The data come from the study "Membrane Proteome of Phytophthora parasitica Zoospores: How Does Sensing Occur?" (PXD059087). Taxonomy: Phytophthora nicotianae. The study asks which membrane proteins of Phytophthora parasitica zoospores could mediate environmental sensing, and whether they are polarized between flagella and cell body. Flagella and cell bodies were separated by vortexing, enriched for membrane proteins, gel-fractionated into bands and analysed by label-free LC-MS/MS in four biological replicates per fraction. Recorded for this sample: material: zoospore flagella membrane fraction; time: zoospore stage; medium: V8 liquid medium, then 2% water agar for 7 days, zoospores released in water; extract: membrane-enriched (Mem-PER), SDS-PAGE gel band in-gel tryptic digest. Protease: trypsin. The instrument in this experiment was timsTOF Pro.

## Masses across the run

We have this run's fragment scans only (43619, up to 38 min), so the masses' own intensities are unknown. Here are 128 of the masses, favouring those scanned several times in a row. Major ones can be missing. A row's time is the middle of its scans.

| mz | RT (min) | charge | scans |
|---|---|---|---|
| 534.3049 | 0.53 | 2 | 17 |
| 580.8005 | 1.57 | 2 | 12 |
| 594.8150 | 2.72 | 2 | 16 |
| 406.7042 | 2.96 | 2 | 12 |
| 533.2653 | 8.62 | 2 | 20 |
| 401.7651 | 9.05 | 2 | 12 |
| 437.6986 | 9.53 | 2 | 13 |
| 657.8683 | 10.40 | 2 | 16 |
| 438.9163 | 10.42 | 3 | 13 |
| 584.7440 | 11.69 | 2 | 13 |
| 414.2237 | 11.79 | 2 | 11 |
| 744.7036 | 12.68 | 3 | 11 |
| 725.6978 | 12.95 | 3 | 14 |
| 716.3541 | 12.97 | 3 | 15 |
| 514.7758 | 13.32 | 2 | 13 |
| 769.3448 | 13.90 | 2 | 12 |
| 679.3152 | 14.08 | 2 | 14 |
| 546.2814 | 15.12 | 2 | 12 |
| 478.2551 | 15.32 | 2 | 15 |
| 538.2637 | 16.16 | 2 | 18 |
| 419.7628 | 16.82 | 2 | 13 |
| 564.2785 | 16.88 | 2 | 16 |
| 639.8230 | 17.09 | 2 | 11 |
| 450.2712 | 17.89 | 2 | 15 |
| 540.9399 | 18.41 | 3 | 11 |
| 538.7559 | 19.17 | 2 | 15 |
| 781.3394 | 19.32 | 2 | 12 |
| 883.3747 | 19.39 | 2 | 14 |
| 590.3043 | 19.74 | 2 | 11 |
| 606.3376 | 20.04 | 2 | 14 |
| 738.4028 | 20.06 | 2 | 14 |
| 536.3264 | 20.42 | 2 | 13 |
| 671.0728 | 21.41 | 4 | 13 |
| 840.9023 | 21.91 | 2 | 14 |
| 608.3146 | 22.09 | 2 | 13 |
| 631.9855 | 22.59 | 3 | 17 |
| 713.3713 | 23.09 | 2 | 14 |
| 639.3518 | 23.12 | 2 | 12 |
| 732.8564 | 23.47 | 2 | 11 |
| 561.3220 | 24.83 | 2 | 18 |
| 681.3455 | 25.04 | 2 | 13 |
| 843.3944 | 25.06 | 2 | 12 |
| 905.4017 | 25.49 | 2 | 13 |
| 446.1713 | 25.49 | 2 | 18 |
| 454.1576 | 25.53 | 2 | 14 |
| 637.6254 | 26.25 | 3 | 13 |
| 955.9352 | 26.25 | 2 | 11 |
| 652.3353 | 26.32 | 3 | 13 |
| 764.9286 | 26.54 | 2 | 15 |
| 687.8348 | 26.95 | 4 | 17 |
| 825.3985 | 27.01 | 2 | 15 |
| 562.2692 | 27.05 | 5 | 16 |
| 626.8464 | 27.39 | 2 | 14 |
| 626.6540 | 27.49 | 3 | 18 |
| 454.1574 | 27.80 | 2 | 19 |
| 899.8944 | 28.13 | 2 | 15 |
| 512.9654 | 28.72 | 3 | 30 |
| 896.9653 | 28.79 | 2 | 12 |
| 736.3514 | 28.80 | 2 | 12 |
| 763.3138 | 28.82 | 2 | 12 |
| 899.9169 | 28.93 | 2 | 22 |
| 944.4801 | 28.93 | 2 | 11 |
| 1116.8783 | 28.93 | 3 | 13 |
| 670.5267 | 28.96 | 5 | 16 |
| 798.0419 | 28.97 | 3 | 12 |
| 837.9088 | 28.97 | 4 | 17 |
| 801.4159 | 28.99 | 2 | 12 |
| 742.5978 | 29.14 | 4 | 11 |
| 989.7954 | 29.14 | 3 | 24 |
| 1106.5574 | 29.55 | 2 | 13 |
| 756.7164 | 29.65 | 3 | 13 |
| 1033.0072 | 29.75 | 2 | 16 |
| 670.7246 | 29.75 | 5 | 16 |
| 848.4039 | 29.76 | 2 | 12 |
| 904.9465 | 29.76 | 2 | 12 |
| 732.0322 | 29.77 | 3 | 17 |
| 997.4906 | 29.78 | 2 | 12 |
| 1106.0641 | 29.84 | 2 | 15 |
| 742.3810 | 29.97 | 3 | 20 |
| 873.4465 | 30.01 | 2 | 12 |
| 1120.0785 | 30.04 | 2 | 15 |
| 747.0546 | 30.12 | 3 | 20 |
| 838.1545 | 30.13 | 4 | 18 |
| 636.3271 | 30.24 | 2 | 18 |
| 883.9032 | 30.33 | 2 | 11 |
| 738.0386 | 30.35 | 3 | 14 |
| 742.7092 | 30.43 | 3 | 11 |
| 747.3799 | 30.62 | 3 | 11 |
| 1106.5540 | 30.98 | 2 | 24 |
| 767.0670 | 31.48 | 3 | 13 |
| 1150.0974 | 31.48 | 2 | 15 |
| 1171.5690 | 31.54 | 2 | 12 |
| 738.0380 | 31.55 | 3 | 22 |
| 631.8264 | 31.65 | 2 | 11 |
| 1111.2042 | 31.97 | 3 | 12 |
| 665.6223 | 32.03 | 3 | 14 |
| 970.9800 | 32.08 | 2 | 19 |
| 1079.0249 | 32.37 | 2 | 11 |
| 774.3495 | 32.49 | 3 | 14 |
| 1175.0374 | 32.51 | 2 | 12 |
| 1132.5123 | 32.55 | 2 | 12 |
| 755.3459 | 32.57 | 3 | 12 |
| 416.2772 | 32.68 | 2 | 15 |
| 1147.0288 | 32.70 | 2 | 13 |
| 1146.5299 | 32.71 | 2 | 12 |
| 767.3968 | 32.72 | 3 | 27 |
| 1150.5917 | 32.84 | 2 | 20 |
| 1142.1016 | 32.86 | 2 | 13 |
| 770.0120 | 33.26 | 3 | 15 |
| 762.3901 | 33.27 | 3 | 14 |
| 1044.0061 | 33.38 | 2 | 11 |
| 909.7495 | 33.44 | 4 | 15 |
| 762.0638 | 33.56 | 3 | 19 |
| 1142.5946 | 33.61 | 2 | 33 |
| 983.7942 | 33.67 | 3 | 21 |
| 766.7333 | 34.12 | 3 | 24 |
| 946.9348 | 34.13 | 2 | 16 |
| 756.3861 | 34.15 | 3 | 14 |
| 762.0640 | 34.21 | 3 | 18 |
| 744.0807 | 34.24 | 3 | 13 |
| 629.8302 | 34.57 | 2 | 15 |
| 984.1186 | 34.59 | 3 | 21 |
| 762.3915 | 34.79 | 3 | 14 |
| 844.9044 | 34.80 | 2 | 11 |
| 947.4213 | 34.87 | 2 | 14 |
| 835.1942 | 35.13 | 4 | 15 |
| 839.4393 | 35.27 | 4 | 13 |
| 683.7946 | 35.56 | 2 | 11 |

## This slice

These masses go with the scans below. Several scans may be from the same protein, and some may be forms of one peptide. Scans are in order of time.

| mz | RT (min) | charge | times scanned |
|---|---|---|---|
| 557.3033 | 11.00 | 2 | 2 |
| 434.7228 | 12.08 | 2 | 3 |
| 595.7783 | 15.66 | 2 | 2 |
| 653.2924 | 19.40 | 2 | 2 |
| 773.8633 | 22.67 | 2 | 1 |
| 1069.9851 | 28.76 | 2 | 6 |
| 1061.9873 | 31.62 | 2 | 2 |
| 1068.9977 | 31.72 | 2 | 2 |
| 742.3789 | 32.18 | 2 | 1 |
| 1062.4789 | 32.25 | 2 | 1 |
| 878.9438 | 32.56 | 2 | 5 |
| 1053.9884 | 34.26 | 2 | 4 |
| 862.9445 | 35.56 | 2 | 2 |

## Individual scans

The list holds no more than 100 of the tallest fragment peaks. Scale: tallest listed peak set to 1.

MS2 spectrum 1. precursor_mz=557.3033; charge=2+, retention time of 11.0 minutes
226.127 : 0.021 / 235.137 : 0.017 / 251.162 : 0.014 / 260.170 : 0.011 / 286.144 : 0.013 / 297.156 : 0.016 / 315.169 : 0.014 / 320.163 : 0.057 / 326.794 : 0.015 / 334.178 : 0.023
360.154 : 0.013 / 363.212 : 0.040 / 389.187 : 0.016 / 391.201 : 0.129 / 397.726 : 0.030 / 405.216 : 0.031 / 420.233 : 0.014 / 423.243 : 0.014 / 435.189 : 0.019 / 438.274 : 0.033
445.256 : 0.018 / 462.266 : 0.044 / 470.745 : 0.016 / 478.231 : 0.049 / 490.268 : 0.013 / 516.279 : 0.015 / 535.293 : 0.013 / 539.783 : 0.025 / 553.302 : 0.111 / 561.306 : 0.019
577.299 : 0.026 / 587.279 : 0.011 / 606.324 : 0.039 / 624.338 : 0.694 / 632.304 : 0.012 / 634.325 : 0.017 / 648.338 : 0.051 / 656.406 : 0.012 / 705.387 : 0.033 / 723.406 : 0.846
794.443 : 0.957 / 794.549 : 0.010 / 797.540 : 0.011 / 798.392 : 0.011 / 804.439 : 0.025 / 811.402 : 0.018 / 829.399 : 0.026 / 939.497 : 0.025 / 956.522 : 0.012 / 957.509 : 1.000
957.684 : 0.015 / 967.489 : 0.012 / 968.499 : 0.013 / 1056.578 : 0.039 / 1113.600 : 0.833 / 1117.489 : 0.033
Assignments: 315.169 (internal-ADK), 320.163 (b3), 334.178 (internal-VYA), 391.201 (b4), 397.726 (y7 2+), 405.216 (internal-YAVA), 438.274 (y3), 470.745 (y8-NH3 2+), 478.231 (internal-ADKY), 490.268 (b5), 535.293 (y4-H2O), 553.302 (y4), 561.306 (b6), 606.324 (y5-H2O), 624.338 (y5), 723.406 (y6), 794.443 (y7), 939.497 (y8-H2O), 957.509 (y8), 967.489 (b9), 968.499 (b9 iso1), 1056.578 (y9), 1113.600 (p)
What it could be:
* GVYAVADKYK: 0.99
Source protein: mitochondrial processing peptidase (AM587_10010230, W2LCI8)

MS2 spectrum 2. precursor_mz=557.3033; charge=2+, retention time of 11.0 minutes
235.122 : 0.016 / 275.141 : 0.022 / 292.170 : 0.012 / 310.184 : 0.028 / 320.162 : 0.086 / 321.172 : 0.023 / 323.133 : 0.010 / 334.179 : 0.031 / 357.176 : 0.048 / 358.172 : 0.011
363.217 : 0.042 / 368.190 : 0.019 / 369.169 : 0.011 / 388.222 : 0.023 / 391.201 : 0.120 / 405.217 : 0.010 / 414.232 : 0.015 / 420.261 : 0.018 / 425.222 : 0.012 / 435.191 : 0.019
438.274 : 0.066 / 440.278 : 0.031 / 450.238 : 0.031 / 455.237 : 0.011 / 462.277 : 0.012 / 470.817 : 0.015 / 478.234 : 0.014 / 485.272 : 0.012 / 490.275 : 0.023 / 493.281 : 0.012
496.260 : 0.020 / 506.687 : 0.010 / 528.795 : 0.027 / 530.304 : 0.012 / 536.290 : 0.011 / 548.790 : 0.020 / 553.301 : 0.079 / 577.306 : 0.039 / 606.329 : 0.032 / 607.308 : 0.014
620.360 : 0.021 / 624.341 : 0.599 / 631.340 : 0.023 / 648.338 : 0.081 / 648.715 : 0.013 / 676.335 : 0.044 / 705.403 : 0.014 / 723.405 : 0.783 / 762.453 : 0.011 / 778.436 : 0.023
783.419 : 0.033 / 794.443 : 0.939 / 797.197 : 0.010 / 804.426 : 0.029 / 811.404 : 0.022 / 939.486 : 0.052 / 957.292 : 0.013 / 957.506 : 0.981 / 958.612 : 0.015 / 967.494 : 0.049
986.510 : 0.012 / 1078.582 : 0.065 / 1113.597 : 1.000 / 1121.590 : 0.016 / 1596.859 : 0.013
The same precursor as scan 1 and at about the same time. Shared peaks include scan 1's b5, b9, y3, y4, y5, y6, y7 and y8.
Assignments: 292.170 (a3), 310.184 (y2), 320.162 (b3), 334.179 (internal-VYA), 357.176 (internal-AVAD), 391.201 (b4), 405.217 (internal-YAVA), 420.261 (y3-H2O), 438.274 (y3), 462.277 (a5), 478.234 (internal-ADKY), 490.275 (b5), 528.795 (y9 2+), 548.790 (p-NH3 2+), 553.301 (y4), 606.329 (y5-H2O), 607.308 (y5-NH3), 624.341 (y5), 648.338 (a7), 676.335 (b7), 705.403 (y6-H2O), 723.405 (y6), 794.443 (y7), 804.426 (b8), 939.486 (y8-H2O), 957.506 (y8), 967.494 (b9), 1113.597 (p)
What it could be:
* GVYAVADKYK: 0.99
Source protein: mitochondrial processing peptidase (AM587_10010230, W2LCI8)

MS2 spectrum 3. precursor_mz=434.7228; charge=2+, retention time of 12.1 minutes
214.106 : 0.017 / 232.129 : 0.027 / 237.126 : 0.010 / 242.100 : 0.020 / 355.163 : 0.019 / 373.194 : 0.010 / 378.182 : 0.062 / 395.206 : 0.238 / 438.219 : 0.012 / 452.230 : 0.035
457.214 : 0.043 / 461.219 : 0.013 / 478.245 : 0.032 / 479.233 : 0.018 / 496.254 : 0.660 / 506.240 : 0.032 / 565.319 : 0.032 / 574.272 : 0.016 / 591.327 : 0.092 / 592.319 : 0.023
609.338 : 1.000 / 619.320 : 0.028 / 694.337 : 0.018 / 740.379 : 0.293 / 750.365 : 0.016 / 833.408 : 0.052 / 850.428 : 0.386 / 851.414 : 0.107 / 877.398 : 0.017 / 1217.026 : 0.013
Assignments: 242.100 (b2-H2O), 373.194 (b3), 378.182 (y3-NH3), 395.206 (y3), 457.214 (b4-NH3), 478.245 (y4-H2O), 496.254 (y4), 591.327 (y5-H2O), 609.338 (y5), 740.379 (y6)
What it could be:
* QMLTYGR: 0.99
Source protein: mitochondrial processing peptidase (AM587_10010230, W2LCI8)

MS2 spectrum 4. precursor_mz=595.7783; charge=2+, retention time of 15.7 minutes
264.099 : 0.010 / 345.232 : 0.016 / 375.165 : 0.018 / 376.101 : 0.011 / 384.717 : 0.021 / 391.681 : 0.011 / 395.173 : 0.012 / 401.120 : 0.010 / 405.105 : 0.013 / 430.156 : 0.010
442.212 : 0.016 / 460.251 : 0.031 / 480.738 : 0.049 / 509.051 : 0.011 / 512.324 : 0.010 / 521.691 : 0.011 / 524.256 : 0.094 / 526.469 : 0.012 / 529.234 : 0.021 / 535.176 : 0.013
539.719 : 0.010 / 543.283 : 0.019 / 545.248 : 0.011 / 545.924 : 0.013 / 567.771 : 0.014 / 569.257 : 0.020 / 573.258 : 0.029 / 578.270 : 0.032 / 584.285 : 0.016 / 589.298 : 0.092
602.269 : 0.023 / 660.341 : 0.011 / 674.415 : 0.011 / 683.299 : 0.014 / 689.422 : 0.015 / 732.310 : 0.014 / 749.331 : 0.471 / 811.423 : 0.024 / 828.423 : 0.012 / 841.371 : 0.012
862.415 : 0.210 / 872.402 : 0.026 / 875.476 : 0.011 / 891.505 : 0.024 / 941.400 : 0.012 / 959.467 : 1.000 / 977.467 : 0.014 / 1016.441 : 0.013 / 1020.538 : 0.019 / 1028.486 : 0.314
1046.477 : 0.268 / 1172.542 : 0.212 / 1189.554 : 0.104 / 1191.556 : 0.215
Assignments: 345.232 (y3), 375.165 (y6 2+), 460.251 (y4), 589.298 (y5), 602.269 (b6), 732.310 (y6-NH3), 749.331 (y6), 862.415 (y7), 941.400 (b9-H2O), 959.467 (y8), 1016.441 (b10), 1028.486 (y9-H2O)
What it could be:
* GSSPIC(+57.02)EDIGR: 0.99
Source protein: mitochondrial processing peptidase (AM587_10010230, W2LCI8)

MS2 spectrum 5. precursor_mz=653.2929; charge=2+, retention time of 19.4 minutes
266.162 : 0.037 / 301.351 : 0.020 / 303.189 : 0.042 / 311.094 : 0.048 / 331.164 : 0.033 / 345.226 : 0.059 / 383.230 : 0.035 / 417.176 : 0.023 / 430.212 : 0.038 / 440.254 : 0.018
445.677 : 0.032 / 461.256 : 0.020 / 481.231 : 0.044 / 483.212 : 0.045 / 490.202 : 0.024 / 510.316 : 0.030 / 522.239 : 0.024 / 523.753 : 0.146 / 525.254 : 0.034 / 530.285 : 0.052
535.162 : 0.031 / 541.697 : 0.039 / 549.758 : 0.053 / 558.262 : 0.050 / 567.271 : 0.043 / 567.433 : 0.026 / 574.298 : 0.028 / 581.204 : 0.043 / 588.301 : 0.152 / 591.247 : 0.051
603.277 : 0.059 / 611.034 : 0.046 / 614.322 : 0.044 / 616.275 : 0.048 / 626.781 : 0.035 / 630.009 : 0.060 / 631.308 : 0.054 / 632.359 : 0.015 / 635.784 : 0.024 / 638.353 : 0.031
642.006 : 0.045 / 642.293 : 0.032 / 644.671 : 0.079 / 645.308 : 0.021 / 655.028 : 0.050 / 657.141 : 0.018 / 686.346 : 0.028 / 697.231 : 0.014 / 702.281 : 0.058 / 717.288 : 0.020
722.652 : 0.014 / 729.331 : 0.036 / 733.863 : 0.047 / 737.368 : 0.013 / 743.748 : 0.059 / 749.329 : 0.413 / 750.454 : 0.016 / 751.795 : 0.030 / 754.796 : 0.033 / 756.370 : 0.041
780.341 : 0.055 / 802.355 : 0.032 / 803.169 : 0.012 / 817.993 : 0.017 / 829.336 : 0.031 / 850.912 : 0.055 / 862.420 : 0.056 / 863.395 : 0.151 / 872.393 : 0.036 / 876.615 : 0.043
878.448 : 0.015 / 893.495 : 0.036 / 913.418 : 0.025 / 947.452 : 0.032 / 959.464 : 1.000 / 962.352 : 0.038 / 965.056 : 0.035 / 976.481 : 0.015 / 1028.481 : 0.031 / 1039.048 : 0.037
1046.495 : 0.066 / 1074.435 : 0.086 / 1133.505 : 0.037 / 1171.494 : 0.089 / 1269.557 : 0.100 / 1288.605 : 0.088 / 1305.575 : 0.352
Compared with scan 4, this peptide measures about 115.03 Da heavier. The peaks in common include that scan's y3, y6, y7 and y8. Moved by the same mass: that scan's b6 to 717.288 (b7 here).
Assignments: 345.226 (y3), 523.753 (y9 2+), 558.262 (y10-H2O 2+), 567.271 (y10 2+), 717.288 (b7), 749.329 (y6), 862.420 (y7), 959.464 (y8), 1028.481 (y9-H2O), 1046.495 (y9), 1074.435 (b10), 1305.575 (p)
What it could be:
* DGSSPIC(+57.02)EDIGR: 0.99
Source protein: mitochondrial processing peptidase (AM587_10010230, W2LCI8)

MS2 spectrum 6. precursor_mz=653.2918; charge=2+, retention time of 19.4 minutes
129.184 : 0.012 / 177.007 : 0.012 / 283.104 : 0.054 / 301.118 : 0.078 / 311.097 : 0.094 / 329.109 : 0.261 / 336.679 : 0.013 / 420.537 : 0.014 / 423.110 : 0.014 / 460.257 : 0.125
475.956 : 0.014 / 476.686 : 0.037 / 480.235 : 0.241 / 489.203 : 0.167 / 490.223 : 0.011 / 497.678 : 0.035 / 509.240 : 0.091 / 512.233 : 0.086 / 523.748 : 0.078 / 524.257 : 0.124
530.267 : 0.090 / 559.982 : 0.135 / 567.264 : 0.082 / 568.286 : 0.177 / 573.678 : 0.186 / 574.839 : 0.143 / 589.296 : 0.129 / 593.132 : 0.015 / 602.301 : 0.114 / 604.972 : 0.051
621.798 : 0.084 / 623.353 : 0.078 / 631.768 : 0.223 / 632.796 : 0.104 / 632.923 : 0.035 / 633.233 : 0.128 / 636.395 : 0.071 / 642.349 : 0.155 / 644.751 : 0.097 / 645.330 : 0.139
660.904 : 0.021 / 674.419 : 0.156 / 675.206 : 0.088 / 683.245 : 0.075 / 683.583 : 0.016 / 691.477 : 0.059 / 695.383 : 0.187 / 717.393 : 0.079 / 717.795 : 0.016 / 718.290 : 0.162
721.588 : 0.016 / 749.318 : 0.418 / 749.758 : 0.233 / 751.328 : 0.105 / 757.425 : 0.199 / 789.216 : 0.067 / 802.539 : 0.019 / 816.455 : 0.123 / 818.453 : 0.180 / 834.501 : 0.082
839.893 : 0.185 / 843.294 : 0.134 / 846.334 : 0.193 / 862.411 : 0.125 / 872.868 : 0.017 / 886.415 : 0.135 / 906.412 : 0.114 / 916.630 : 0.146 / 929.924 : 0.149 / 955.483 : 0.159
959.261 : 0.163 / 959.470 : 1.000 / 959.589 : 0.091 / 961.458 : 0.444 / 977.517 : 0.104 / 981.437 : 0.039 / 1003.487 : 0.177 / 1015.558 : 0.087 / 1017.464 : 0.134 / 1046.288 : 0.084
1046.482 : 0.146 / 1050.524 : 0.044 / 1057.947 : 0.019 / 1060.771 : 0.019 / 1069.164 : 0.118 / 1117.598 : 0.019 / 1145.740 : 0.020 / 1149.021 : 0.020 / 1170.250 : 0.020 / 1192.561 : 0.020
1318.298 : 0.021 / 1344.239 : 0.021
The same precursor as scan 5 and at about the same time. Recurring here: that scan's y6, y7, y8, y9, y9 2+ and y10 2+.
Assignments: 329.109 (b4-H2O), 460.257 (y4), 480.235 (y8 2+), 523.748 (y9 2+), 567.264 (y10 2+), 589.296 (y5), 749.318 (y6), 846.334 (b8), 862.411 (y7), 959.470 (y8), 1046.482 (y9)
What it could be:
* DGSSPIC(+57.02)EDIGR: 0.99
Source protein: mitochondrial processing peptidase (AM587_10010230, W2LCI8)

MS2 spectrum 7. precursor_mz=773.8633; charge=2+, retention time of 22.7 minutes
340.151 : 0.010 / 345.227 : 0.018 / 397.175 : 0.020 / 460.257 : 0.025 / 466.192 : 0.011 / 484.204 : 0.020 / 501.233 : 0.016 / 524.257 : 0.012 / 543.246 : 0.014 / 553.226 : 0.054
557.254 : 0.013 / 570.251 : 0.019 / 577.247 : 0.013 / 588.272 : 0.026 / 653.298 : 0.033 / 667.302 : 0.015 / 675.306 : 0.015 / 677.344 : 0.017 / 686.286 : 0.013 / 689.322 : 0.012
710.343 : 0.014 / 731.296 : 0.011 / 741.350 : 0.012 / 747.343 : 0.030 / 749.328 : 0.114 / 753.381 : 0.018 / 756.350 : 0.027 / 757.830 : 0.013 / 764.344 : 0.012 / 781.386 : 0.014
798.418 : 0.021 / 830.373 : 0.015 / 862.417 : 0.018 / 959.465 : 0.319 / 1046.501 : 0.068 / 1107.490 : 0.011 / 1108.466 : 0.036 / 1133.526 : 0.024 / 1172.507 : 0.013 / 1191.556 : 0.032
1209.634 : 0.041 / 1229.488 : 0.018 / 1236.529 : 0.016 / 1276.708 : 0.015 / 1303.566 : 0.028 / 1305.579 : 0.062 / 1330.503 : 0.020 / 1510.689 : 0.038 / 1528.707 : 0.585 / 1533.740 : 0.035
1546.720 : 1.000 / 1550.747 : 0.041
Compared with scan 5, this peptide measures about 241.14 Da heavier. Recurring here: that scan's y3, y6, y7, y8 and y9.
Assignments: 340.151 (b3-NH3), 345.227 (y3), 397.175 (b4-NH3), 460.257 (y4), 484.204 (b5-NH3), 501.233 (b5), 570.251 (b6-H2O), 588.272 (b6), 653.298 (y12 2+), 667.302 (b7-H2O), 749.328 (y6), 781.386 (b8-NH3), 798.418 (b8), 862.417 (y7), 959.465 (y8), 1046.501 (y9), 1133.526 (y10), 1305.579 (y12), 1546.720 (p)
What it could be:
* QLDGSSPIC(+57.02)EDIGR: 0.99
Source protein: mitochondrial processing peptidase (AM587_10010230, W2LCI8)

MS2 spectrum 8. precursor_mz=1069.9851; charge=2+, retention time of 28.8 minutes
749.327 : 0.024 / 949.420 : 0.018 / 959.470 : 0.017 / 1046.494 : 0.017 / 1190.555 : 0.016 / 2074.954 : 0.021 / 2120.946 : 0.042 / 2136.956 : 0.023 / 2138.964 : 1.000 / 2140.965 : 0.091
Against scan 7, this peptide measures about 592.24 Da heavier. The peaks in common include that scan's y6, y8 and y9.
Assignments: 749.327 (y6), 949.420 (b8), 959.470 (y8), 1046.494 (y9), 1190.555 (y11), 2138.964 (p)
What it could be:
* ANM(+15.99)LM(+15.99)QLDGSSPIC(+57.02)EDIGR: 0.60
Source protein: mitochondrial processing peptidase (AM587_10010230, W2LCI8), if the peptide is right

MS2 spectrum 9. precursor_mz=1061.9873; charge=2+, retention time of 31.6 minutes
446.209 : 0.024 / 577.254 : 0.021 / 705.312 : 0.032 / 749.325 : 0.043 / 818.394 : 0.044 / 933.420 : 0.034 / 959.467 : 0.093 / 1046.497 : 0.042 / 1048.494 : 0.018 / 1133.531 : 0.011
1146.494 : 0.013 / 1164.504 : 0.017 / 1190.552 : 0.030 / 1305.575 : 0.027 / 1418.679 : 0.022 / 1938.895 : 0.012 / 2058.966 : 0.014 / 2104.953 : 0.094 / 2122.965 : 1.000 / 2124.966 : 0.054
Relative to scan 7, this peptide measures about 576.25 Da heavier. Shared peaks include that scan's y6, y8, y9, y10 and y12. Moved by the same mass: that scan's b6 to 1164.504 (b11 here).
Assignments: 446.209 (b4), 577.254 (b5), 705.312 (b6), 749.325 (y6), 818.394 (b7), 933.420 (b8), 959.467 (y8), 1046.497 (y9), 1133.531 (y10), 1146.494 (b11-H2O), 1164.504 (b11), 1190.552 (y11), 1305.575 (y12), 1418.679 (y13), 2122.965 (p)
What it could be:
* ANM(+15.99)LMQLDGSSPIC(+57.02)EDIGR: 0.95
* ANMLM(+15.99)QLDGSSPIC(+57.02)EDIGR: 0.05
Source protein: mitochondrial processing peptidase (AM587_10010230, W2LCI8)

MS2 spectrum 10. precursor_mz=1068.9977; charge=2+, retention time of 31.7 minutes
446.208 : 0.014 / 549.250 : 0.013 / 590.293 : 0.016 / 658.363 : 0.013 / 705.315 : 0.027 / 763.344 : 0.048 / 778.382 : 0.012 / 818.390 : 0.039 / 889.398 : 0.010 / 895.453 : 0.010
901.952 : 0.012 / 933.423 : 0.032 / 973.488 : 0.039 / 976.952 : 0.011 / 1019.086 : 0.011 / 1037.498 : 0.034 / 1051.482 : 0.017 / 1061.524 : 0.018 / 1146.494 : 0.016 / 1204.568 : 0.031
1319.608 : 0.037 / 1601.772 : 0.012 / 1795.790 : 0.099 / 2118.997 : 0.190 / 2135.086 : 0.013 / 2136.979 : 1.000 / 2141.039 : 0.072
Assignments: 446.208 (b4), 705.315 (b6), 763.344 (y6), 818.390 (b7), 933.423 (b8), 973.488 (y8), 1146.494 (b11-H2O), 1204.568 (y11), 1319.608 (y12), 2136.979 (p)
What it could be:
* ANM(+15.99)LMQLDGSSPIC(+71.04)EDIGR: 0.35
Source protein: mitochondrial processing peptidase (AM587_10010230, W2LCI8), if the peptide is right

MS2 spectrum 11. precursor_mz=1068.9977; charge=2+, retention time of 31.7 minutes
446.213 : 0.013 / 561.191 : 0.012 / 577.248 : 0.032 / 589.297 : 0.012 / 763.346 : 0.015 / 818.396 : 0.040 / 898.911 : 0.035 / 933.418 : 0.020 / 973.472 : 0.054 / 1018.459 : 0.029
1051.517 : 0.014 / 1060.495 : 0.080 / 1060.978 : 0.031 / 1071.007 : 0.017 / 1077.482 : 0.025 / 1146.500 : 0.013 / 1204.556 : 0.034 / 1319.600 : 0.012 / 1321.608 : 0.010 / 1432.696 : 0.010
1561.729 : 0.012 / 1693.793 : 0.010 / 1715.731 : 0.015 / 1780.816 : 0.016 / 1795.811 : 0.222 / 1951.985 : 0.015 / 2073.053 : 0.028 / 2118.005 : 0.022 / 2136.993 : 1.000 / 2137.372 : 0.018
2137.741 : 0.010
Relative to scan 9, this peptide measures about 14.02 Da heavier. Recurring here: that scan's b4, b5, b7 and b8. Moved by the same mass: scan 9's y6 to 763.346, y8 to 973.472, y9 to 1060.495, y11 to 1204.556, y12 to 1319.600.
Assignments: 446.213 (b4), 577.248 (b5), 589.297 (y5), 763.346 (y6), 818.396 (b7), 933.418 (b8), 973.472 (y8), 1060.495 (y9), 1077.482 (b10), 1146.500 (b11-H2O), 1204.556 (y11), 1319.600 (y12), 1432.696 (y13), 2136.993 (p)
What it could be:
* ANM(+15.99)LMQLDGSSPIC(+71.04)EDIGR: 0.80
* ANMLM(+15.99)QLDGSSPIC(+71.04)EDIGR: 0.10
Source protein: mitochondrial processing peptidase (AM587_10010230, W2LCI8)

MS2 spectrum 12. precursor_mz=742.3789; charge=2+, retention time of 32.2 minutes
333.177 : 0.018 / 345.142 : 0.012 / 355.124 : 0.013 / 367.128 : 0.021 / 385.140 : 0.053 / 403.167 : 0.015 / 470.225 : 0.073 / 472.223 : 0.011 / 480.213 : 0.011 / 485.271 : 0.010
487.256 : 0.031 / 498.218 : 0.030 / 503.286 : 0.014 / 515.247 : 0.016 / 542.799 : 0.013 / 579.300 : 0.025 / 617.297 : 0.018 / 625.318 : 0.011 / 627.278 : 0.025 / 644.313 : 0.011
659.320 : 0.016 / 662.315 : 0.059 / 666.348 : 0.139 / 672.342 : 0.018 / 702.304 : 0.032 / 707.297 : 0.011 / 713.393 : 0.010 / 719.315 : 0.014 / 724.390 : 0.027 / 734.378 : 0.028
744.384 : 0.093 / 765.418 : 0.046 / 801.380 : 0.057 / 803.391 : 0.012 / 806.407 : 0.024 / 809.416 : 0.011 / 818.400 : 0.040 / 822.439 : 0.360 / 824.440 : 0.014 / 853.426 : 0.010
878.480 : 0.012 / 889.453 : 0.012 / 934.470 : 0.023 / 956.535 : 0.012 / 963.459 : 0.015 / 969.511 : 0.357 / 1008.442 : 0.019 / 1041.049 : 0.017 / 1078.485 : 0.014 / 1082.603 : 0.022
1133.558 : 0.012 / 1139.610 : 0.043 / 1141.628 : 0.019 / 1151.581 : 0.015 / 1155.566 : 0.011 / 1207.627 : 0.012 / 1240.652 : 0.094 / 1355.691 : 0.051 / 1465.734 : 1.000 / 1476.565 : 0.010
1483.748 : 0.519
Assignments: 333.177 (y3), 345.142 (b3), 385.140 (b4-NH3), 485.271 (y5-H2O), 487.256 (a5), 498.218 (b5-NH3), 503.286 (y5), 515.247 (b5), 644.313 (b6-H2O), 662.315 (b6), 666.348 (y6), 702.304 (b7-NH3), 765.418 (y7), 801.380 (b8-NH3), 818.400 (b8), 822.439 (y8), 963.459 (b9-H2O), 969.511 (y9), 1082.603 (y10), 1133.558 (b11-H2O), 1139.610 (y11), 1151.581 (b11), 1240.652 (y12), 1355.691 (y13), 1483.748 (p)
What it could be:
* QDTGLFGVYAVADK: 0.99
Source protein: mitochondrial processing peptidase (AM587_10010230, W2LCI8)

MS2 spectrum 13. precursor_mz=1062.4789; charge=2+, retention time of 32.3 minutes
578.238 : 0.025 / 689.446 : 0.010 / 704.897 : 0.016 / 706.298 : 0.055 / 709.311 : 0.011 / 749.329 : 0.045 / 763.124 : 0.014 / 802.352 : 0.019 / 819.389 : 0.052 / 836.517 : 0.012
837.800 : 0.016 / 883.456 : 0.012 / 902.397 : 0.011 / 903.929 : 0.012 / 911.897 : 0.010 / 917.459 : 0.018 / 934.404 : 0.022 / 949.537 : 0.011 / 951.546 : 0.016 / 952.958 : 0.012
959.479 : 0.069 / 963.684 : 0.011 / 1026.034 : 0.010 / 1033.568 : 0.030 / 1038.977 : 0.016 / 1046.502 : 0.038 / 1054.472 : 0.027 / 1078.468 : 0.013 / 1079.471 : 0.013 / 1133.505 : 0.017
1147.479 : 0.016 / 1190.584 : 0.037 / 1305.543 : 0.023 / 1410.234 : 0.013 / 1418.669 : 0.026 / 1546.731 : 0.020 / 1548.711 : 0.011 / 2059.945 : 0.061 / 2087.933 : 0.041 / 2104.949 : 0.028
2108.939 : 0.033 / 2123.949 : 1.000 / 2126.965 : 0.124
Against scan 9, the neutral mass is about 0.98 Da heavier. Shared peaks include that scan's y6, y8, y9 and y13. Moved by the same mass: that scan's b5 to 578.238, b6 to 706.298, b7 to 819.389, b8 to 934.404.
Assignments: 578.238 (b5), 706.298 (b6), 749.329 (y6), 802.352 (b7-NH3), 819.389 (b7), 903.929 (y16 2+), 934.404 (b8), 959.479 (y8), 1046.502 (y9), 1078.468 (b10), 1079.471 (b10 iso1), 1147.479 (b11-H2O), 1418.669 (y13), 1546.731 (y14), 2123.949 (p)
What it could be:
* AN(+0.98)MLM(+15.99)QLDGSSPIC(+57.02)EDIGR: 0.90
* AN(+0.98)M(+15.99)LMQLDGSSPIC(+57.02)EDIGR: 0.05
Source protein: mitochondrial processing peptidase (AM587_10010230, W2LCI8)

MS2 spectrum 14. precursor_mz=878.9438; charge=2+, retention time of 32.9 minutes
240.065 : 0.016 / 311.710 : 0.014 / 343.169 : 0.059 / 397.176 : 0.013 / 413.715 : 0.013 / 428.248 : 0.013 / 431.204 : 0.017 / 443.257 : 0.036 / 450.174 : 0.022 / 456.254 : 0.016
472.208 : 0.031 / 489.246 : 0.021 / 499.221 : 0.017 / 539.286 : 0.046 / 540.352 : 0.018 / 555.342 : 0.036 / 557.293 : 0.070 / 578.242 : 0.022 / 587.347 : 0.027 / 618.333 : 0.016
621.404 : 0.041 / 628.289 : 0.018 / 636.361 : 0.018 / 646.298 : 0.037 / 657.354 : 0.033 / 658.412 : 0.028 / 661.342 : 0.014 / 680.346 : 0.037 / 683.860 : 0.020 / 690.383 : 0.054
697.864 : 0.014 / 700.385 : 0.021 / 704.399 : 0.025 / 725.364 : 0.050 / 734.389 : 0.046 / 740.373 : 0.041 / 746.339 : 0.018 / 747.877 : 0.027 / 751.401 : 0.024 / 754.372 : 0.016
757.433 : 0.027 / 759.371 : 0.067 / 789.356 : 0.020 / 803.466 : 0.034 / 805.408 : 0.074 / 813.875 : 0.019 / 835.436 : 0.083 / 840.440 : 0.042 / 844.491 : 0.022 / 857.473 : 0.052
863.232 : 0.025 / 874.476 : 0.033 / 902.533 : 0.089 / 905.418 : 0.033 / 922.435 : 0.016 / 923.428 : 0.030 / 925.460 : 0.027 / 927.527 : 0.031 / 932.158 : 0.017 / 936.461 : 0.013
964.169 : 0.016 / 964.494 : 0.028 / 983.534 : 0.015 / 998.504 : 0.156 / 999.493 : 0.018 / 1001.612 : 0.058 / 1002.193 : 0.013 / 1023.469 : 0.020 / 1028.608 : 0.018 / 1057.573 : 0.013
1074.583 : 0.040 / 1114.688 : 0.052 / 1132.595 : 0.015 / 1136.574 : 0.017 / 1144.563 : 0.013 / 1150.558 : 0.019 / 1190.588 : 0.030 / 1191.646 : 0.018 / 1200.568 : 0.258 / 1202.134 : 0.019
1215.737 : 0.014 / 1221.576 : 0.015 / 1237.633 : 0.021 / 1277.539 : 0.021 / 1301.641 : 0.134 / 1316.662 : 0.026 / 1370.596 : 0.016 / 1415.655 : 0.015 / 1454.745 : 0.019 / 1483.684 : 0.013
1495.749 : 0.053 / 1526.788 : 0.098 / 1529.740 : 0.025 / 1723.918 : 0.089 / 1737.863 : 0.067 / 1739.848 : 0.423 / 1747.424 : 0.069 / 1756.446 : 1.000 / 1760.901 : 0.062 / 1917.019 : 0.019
Assignments: 456.254 (b4), 539.286 (b5-H2O), 557.293 (b5), 587.347 (y5), 734.389 (y6), 759.371 (b6), 813.875 (y13-NH3 2+), 835.436 (y7), 905.418 (b7-NH3), 922.435 (b7), 998.504 (y8), 1023.469 (b8), 1136.574 (y9-CH4SO), 1200.568 (y9), 1237.633 (y10-CH4SO), 1301.641 (y10), 1370.596 (b11), 1483.684 (b12), 1529.740 (y12)
What it could be:
* LNDLTW(+15.99)YTM(+15.99)EALVR: 0.90
Source protein: mitochondrial processing peptidase (AM587_10010230, W2LCI8)

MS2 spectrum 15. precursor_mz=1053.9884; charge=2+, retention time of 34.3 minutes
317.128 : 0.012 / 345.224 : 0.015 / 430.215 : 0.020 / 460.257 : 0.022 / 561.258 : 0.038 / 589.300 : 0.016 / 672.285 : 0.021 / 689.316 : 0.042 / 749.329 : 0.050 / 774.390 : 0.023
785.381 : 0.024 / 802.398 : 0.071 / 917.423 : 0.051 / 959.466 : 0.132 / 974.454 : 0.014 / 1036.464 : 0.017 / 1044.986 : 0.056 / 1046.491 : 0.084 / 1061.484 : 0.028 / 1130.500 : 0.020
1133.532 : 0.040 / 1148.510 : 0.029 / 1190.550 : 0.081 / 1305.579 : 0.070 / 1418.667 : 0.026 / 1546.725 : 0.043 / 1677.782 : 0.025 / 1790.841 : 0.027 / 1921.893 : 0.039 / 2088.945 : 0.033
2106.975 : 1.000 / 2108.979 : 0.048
Compared with scan 9, the neutral mass is about 16.00 Da lighter. Shared peaks include that scan's y6, y8, y9, y10, y11, y12 and y13. Moved by the same mass: that scan's b4 to 430.215, b5 to 561.258, b6 to 689.316, b7 to 802.398, b8 to 917.423.
Assignments: 317.128 (b3), 345.224 (y3), 430.215 (b4), 460.257 (y4), 561.258 (b5), 589.300 (y5), 672.285 (b6-NH3), 689.316 (b6), 749.329 (y6), 785.381 (b7-NH3), 802.398 (b7), 917.423 (b8), 959.466 (y8), 974.454 (b9), 1044.986 (p-H2O 2+), 1046.491 (y9), 1061.484 (b10), 1130.500 (b11-H2O), 1133.532 (y10), 1148.510 (b11), 1190.550 (y11), 1305.579 (y12), 1418.667 (y13), 1546.725 (y14), 1677.782 (y15), 1790.841 (y16), 1921.893 (y17), 2106.975 (p)
What it could be:
* ANMLMQLDGSSPIC(+57.02)EDIGR: 0.99
Source protein: mitochondrial processing peptidase (AM587_10010230, W2LCI8)

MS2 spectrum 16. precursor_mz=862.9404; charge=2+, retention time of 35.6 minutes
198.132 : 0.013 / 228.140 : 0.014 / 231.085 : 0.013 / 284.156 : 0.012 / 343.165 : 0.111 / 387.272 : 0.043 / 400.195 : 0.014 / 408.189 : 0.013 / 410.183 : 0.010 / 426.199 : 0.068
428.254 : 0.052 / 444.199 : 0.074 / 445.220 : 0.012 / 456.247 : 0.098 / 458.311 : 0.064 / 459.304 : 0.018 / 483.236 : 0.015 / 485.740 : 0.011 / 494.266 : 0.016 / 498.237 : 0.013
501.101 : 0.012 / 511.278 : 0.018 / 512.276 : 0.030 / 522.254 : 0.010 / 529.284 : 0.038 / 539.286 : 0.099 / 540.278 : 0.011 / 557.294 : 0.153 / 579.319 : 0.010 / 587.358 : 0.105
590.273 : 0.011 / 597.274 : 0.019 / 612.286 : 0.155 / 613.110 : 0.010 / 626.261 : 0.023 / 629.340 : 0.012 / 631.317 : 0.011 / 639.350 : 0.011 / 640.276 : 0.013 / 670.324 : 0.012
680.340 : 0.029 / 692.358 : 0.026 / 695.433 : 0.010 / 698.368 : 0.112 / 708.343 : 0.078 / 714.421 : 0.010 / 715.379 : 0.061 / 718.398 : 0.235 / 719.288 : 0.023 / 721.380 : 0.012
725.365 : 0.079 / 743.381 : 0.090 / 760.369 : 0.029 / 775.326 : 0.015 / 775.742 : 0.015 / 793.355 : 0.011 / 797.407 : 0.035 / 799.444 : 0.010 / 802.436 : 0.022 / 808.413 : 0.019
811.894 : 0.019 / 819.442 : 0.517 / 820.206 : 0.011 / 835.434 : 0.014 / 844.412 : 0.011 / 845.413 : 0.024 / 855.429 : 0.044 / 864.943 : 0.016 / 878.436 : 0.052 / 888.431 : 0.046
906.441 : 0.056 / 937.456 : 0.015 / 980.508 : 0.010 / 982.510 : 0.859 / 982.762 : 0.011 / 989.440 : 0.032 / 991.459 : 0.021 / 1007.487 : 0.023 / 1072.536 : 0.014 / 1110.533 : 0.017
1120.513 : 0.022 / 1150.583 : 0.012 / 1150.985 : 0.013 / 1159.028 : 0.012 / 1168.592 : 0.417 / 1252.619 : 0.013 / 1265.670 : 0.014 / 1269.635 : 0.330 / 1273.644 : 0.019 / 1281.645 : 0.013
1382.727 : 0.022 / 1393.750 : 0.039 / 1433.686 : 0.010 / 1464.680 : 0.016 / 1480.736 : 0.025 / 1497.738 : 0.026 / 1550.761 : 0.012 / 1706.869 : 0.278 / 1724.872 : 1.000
Relative to scan 14, the neutral mass is about 32.01 Da lighter. Shared peaks include scan 14's b4, b5 and y5. Moved by the same mass: scan 14's y10 to 1269.635, y12 to 1497.738.
Assignments: 228.140 (b2), 343.165 (b3), 387.272 (y3), 428.254 (a4), 456.247 (b4), 458.311 (y4), 483.236 (y8-NH3 2+), 539.286 (b5-H2O), 540.278 (b5-NH3), 557.294 (b5), 587.358 (y5), 715.379 (a6), 718.398 (y6), 725.365 (b6-H2O), 743.381 (b6), 797.407 (y13-H2O 2+), 819.442 (y7), 888.431 (b7-H2O), 906.441 (b7), 982.510 (y8), 1007.487 (b8), 1120.513 (b9-H2O), 1150.583 (y9-H2O), 1168.592 (y9), 1252.619 (y10-NH3), 1269.635 (y10), 1382.727 (y11), 1433.686 (b12-H2O), 1480.736 (y12-NH3), 1497.738 (y12), 1550.761 (b13), 1724.872 (p)
What it could be:
* LNDLTWYTMEALVR: 0.99
Source protein: mitochondrial processing peptidase (AM587_10010230, W2LCI8)

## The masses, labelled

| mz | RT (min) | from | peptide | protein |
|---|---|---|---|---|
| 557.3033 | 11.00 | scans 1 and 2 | GVYAVADKYK | mitochondrial processing peptidase (W2LCI8) |
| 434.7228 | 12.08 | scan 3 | QMLTYGR | mitochondrial processing peptidase (W2LCI8) |
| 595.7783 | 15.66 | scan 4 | GSSPIC(+57.02)EDIGR | mitochondrial processing peptidase (W2LCI8) |
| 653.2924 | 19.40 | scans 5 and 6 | DGSSPIC(+57.02)EDIGR | mitochondrial processing peptidase (W2LCI8) |
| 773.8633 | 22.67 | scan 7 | QLDGSSPIC(+57.02)EDIGR | mitochondrial processing peptidase (W2LCI8) |
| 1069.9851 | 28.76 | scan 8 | ANM(+15.99)LM(+15.99)QLDGSSPIC(+57.02)EDIGR (uncertain) | mitochondrial processing peptidase (W2LCI8), if the peptide is right |
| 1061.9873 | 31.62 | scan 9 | ANM(+15.99)LMQLDGSSPIC(+57.02)EDIGR (site uncertain) | mitochondrial processing peptidase (W2LCI8) |
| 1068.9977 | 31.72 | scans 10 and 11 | ANM(+15.99)LMQLDGSSPIC(+71.04)EDIGR (site uncertain) | mitochondrial processing peptidase (W2LCI8) |
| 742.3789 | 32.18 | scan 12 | QDTGLFGVYAVADK | mitochondrial processing peptidase (W2LCI8) |
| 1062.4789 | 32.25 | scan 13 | AN(+0.98)MLM(+15.99)QLDGSSPIC(+57.02)EDIGR (site uncertain) | mitochondrial processing peptidase (W2LCI8) |
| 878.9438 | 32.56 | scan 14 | LNDLTW(+15.99)YTM(+15.99)EALVR | mitochondrial processing peptidase (W2LCI8) |
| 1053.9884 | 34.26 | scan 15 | ANMLMQLDGSSPIC(+57.02)EDIGR | mitochondrial processing peptidase (W2LCI8) |
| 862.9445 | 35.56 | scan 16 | LNDLTWYTMEALVR | mitochondrial processing peptidase (W2LCI8) |

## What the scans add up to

- Scans 1, 2, 3, 4, 5, 6, 7, 9, 11, 12, 13, 14, 15 and 16: 8 peptides of mitochondrial processing peptidase (AM587_10010230, W2LCI8). These scans cover residues 335-364 and 383-408 of its 466 residues. Scans 8 and 10 may belong here too.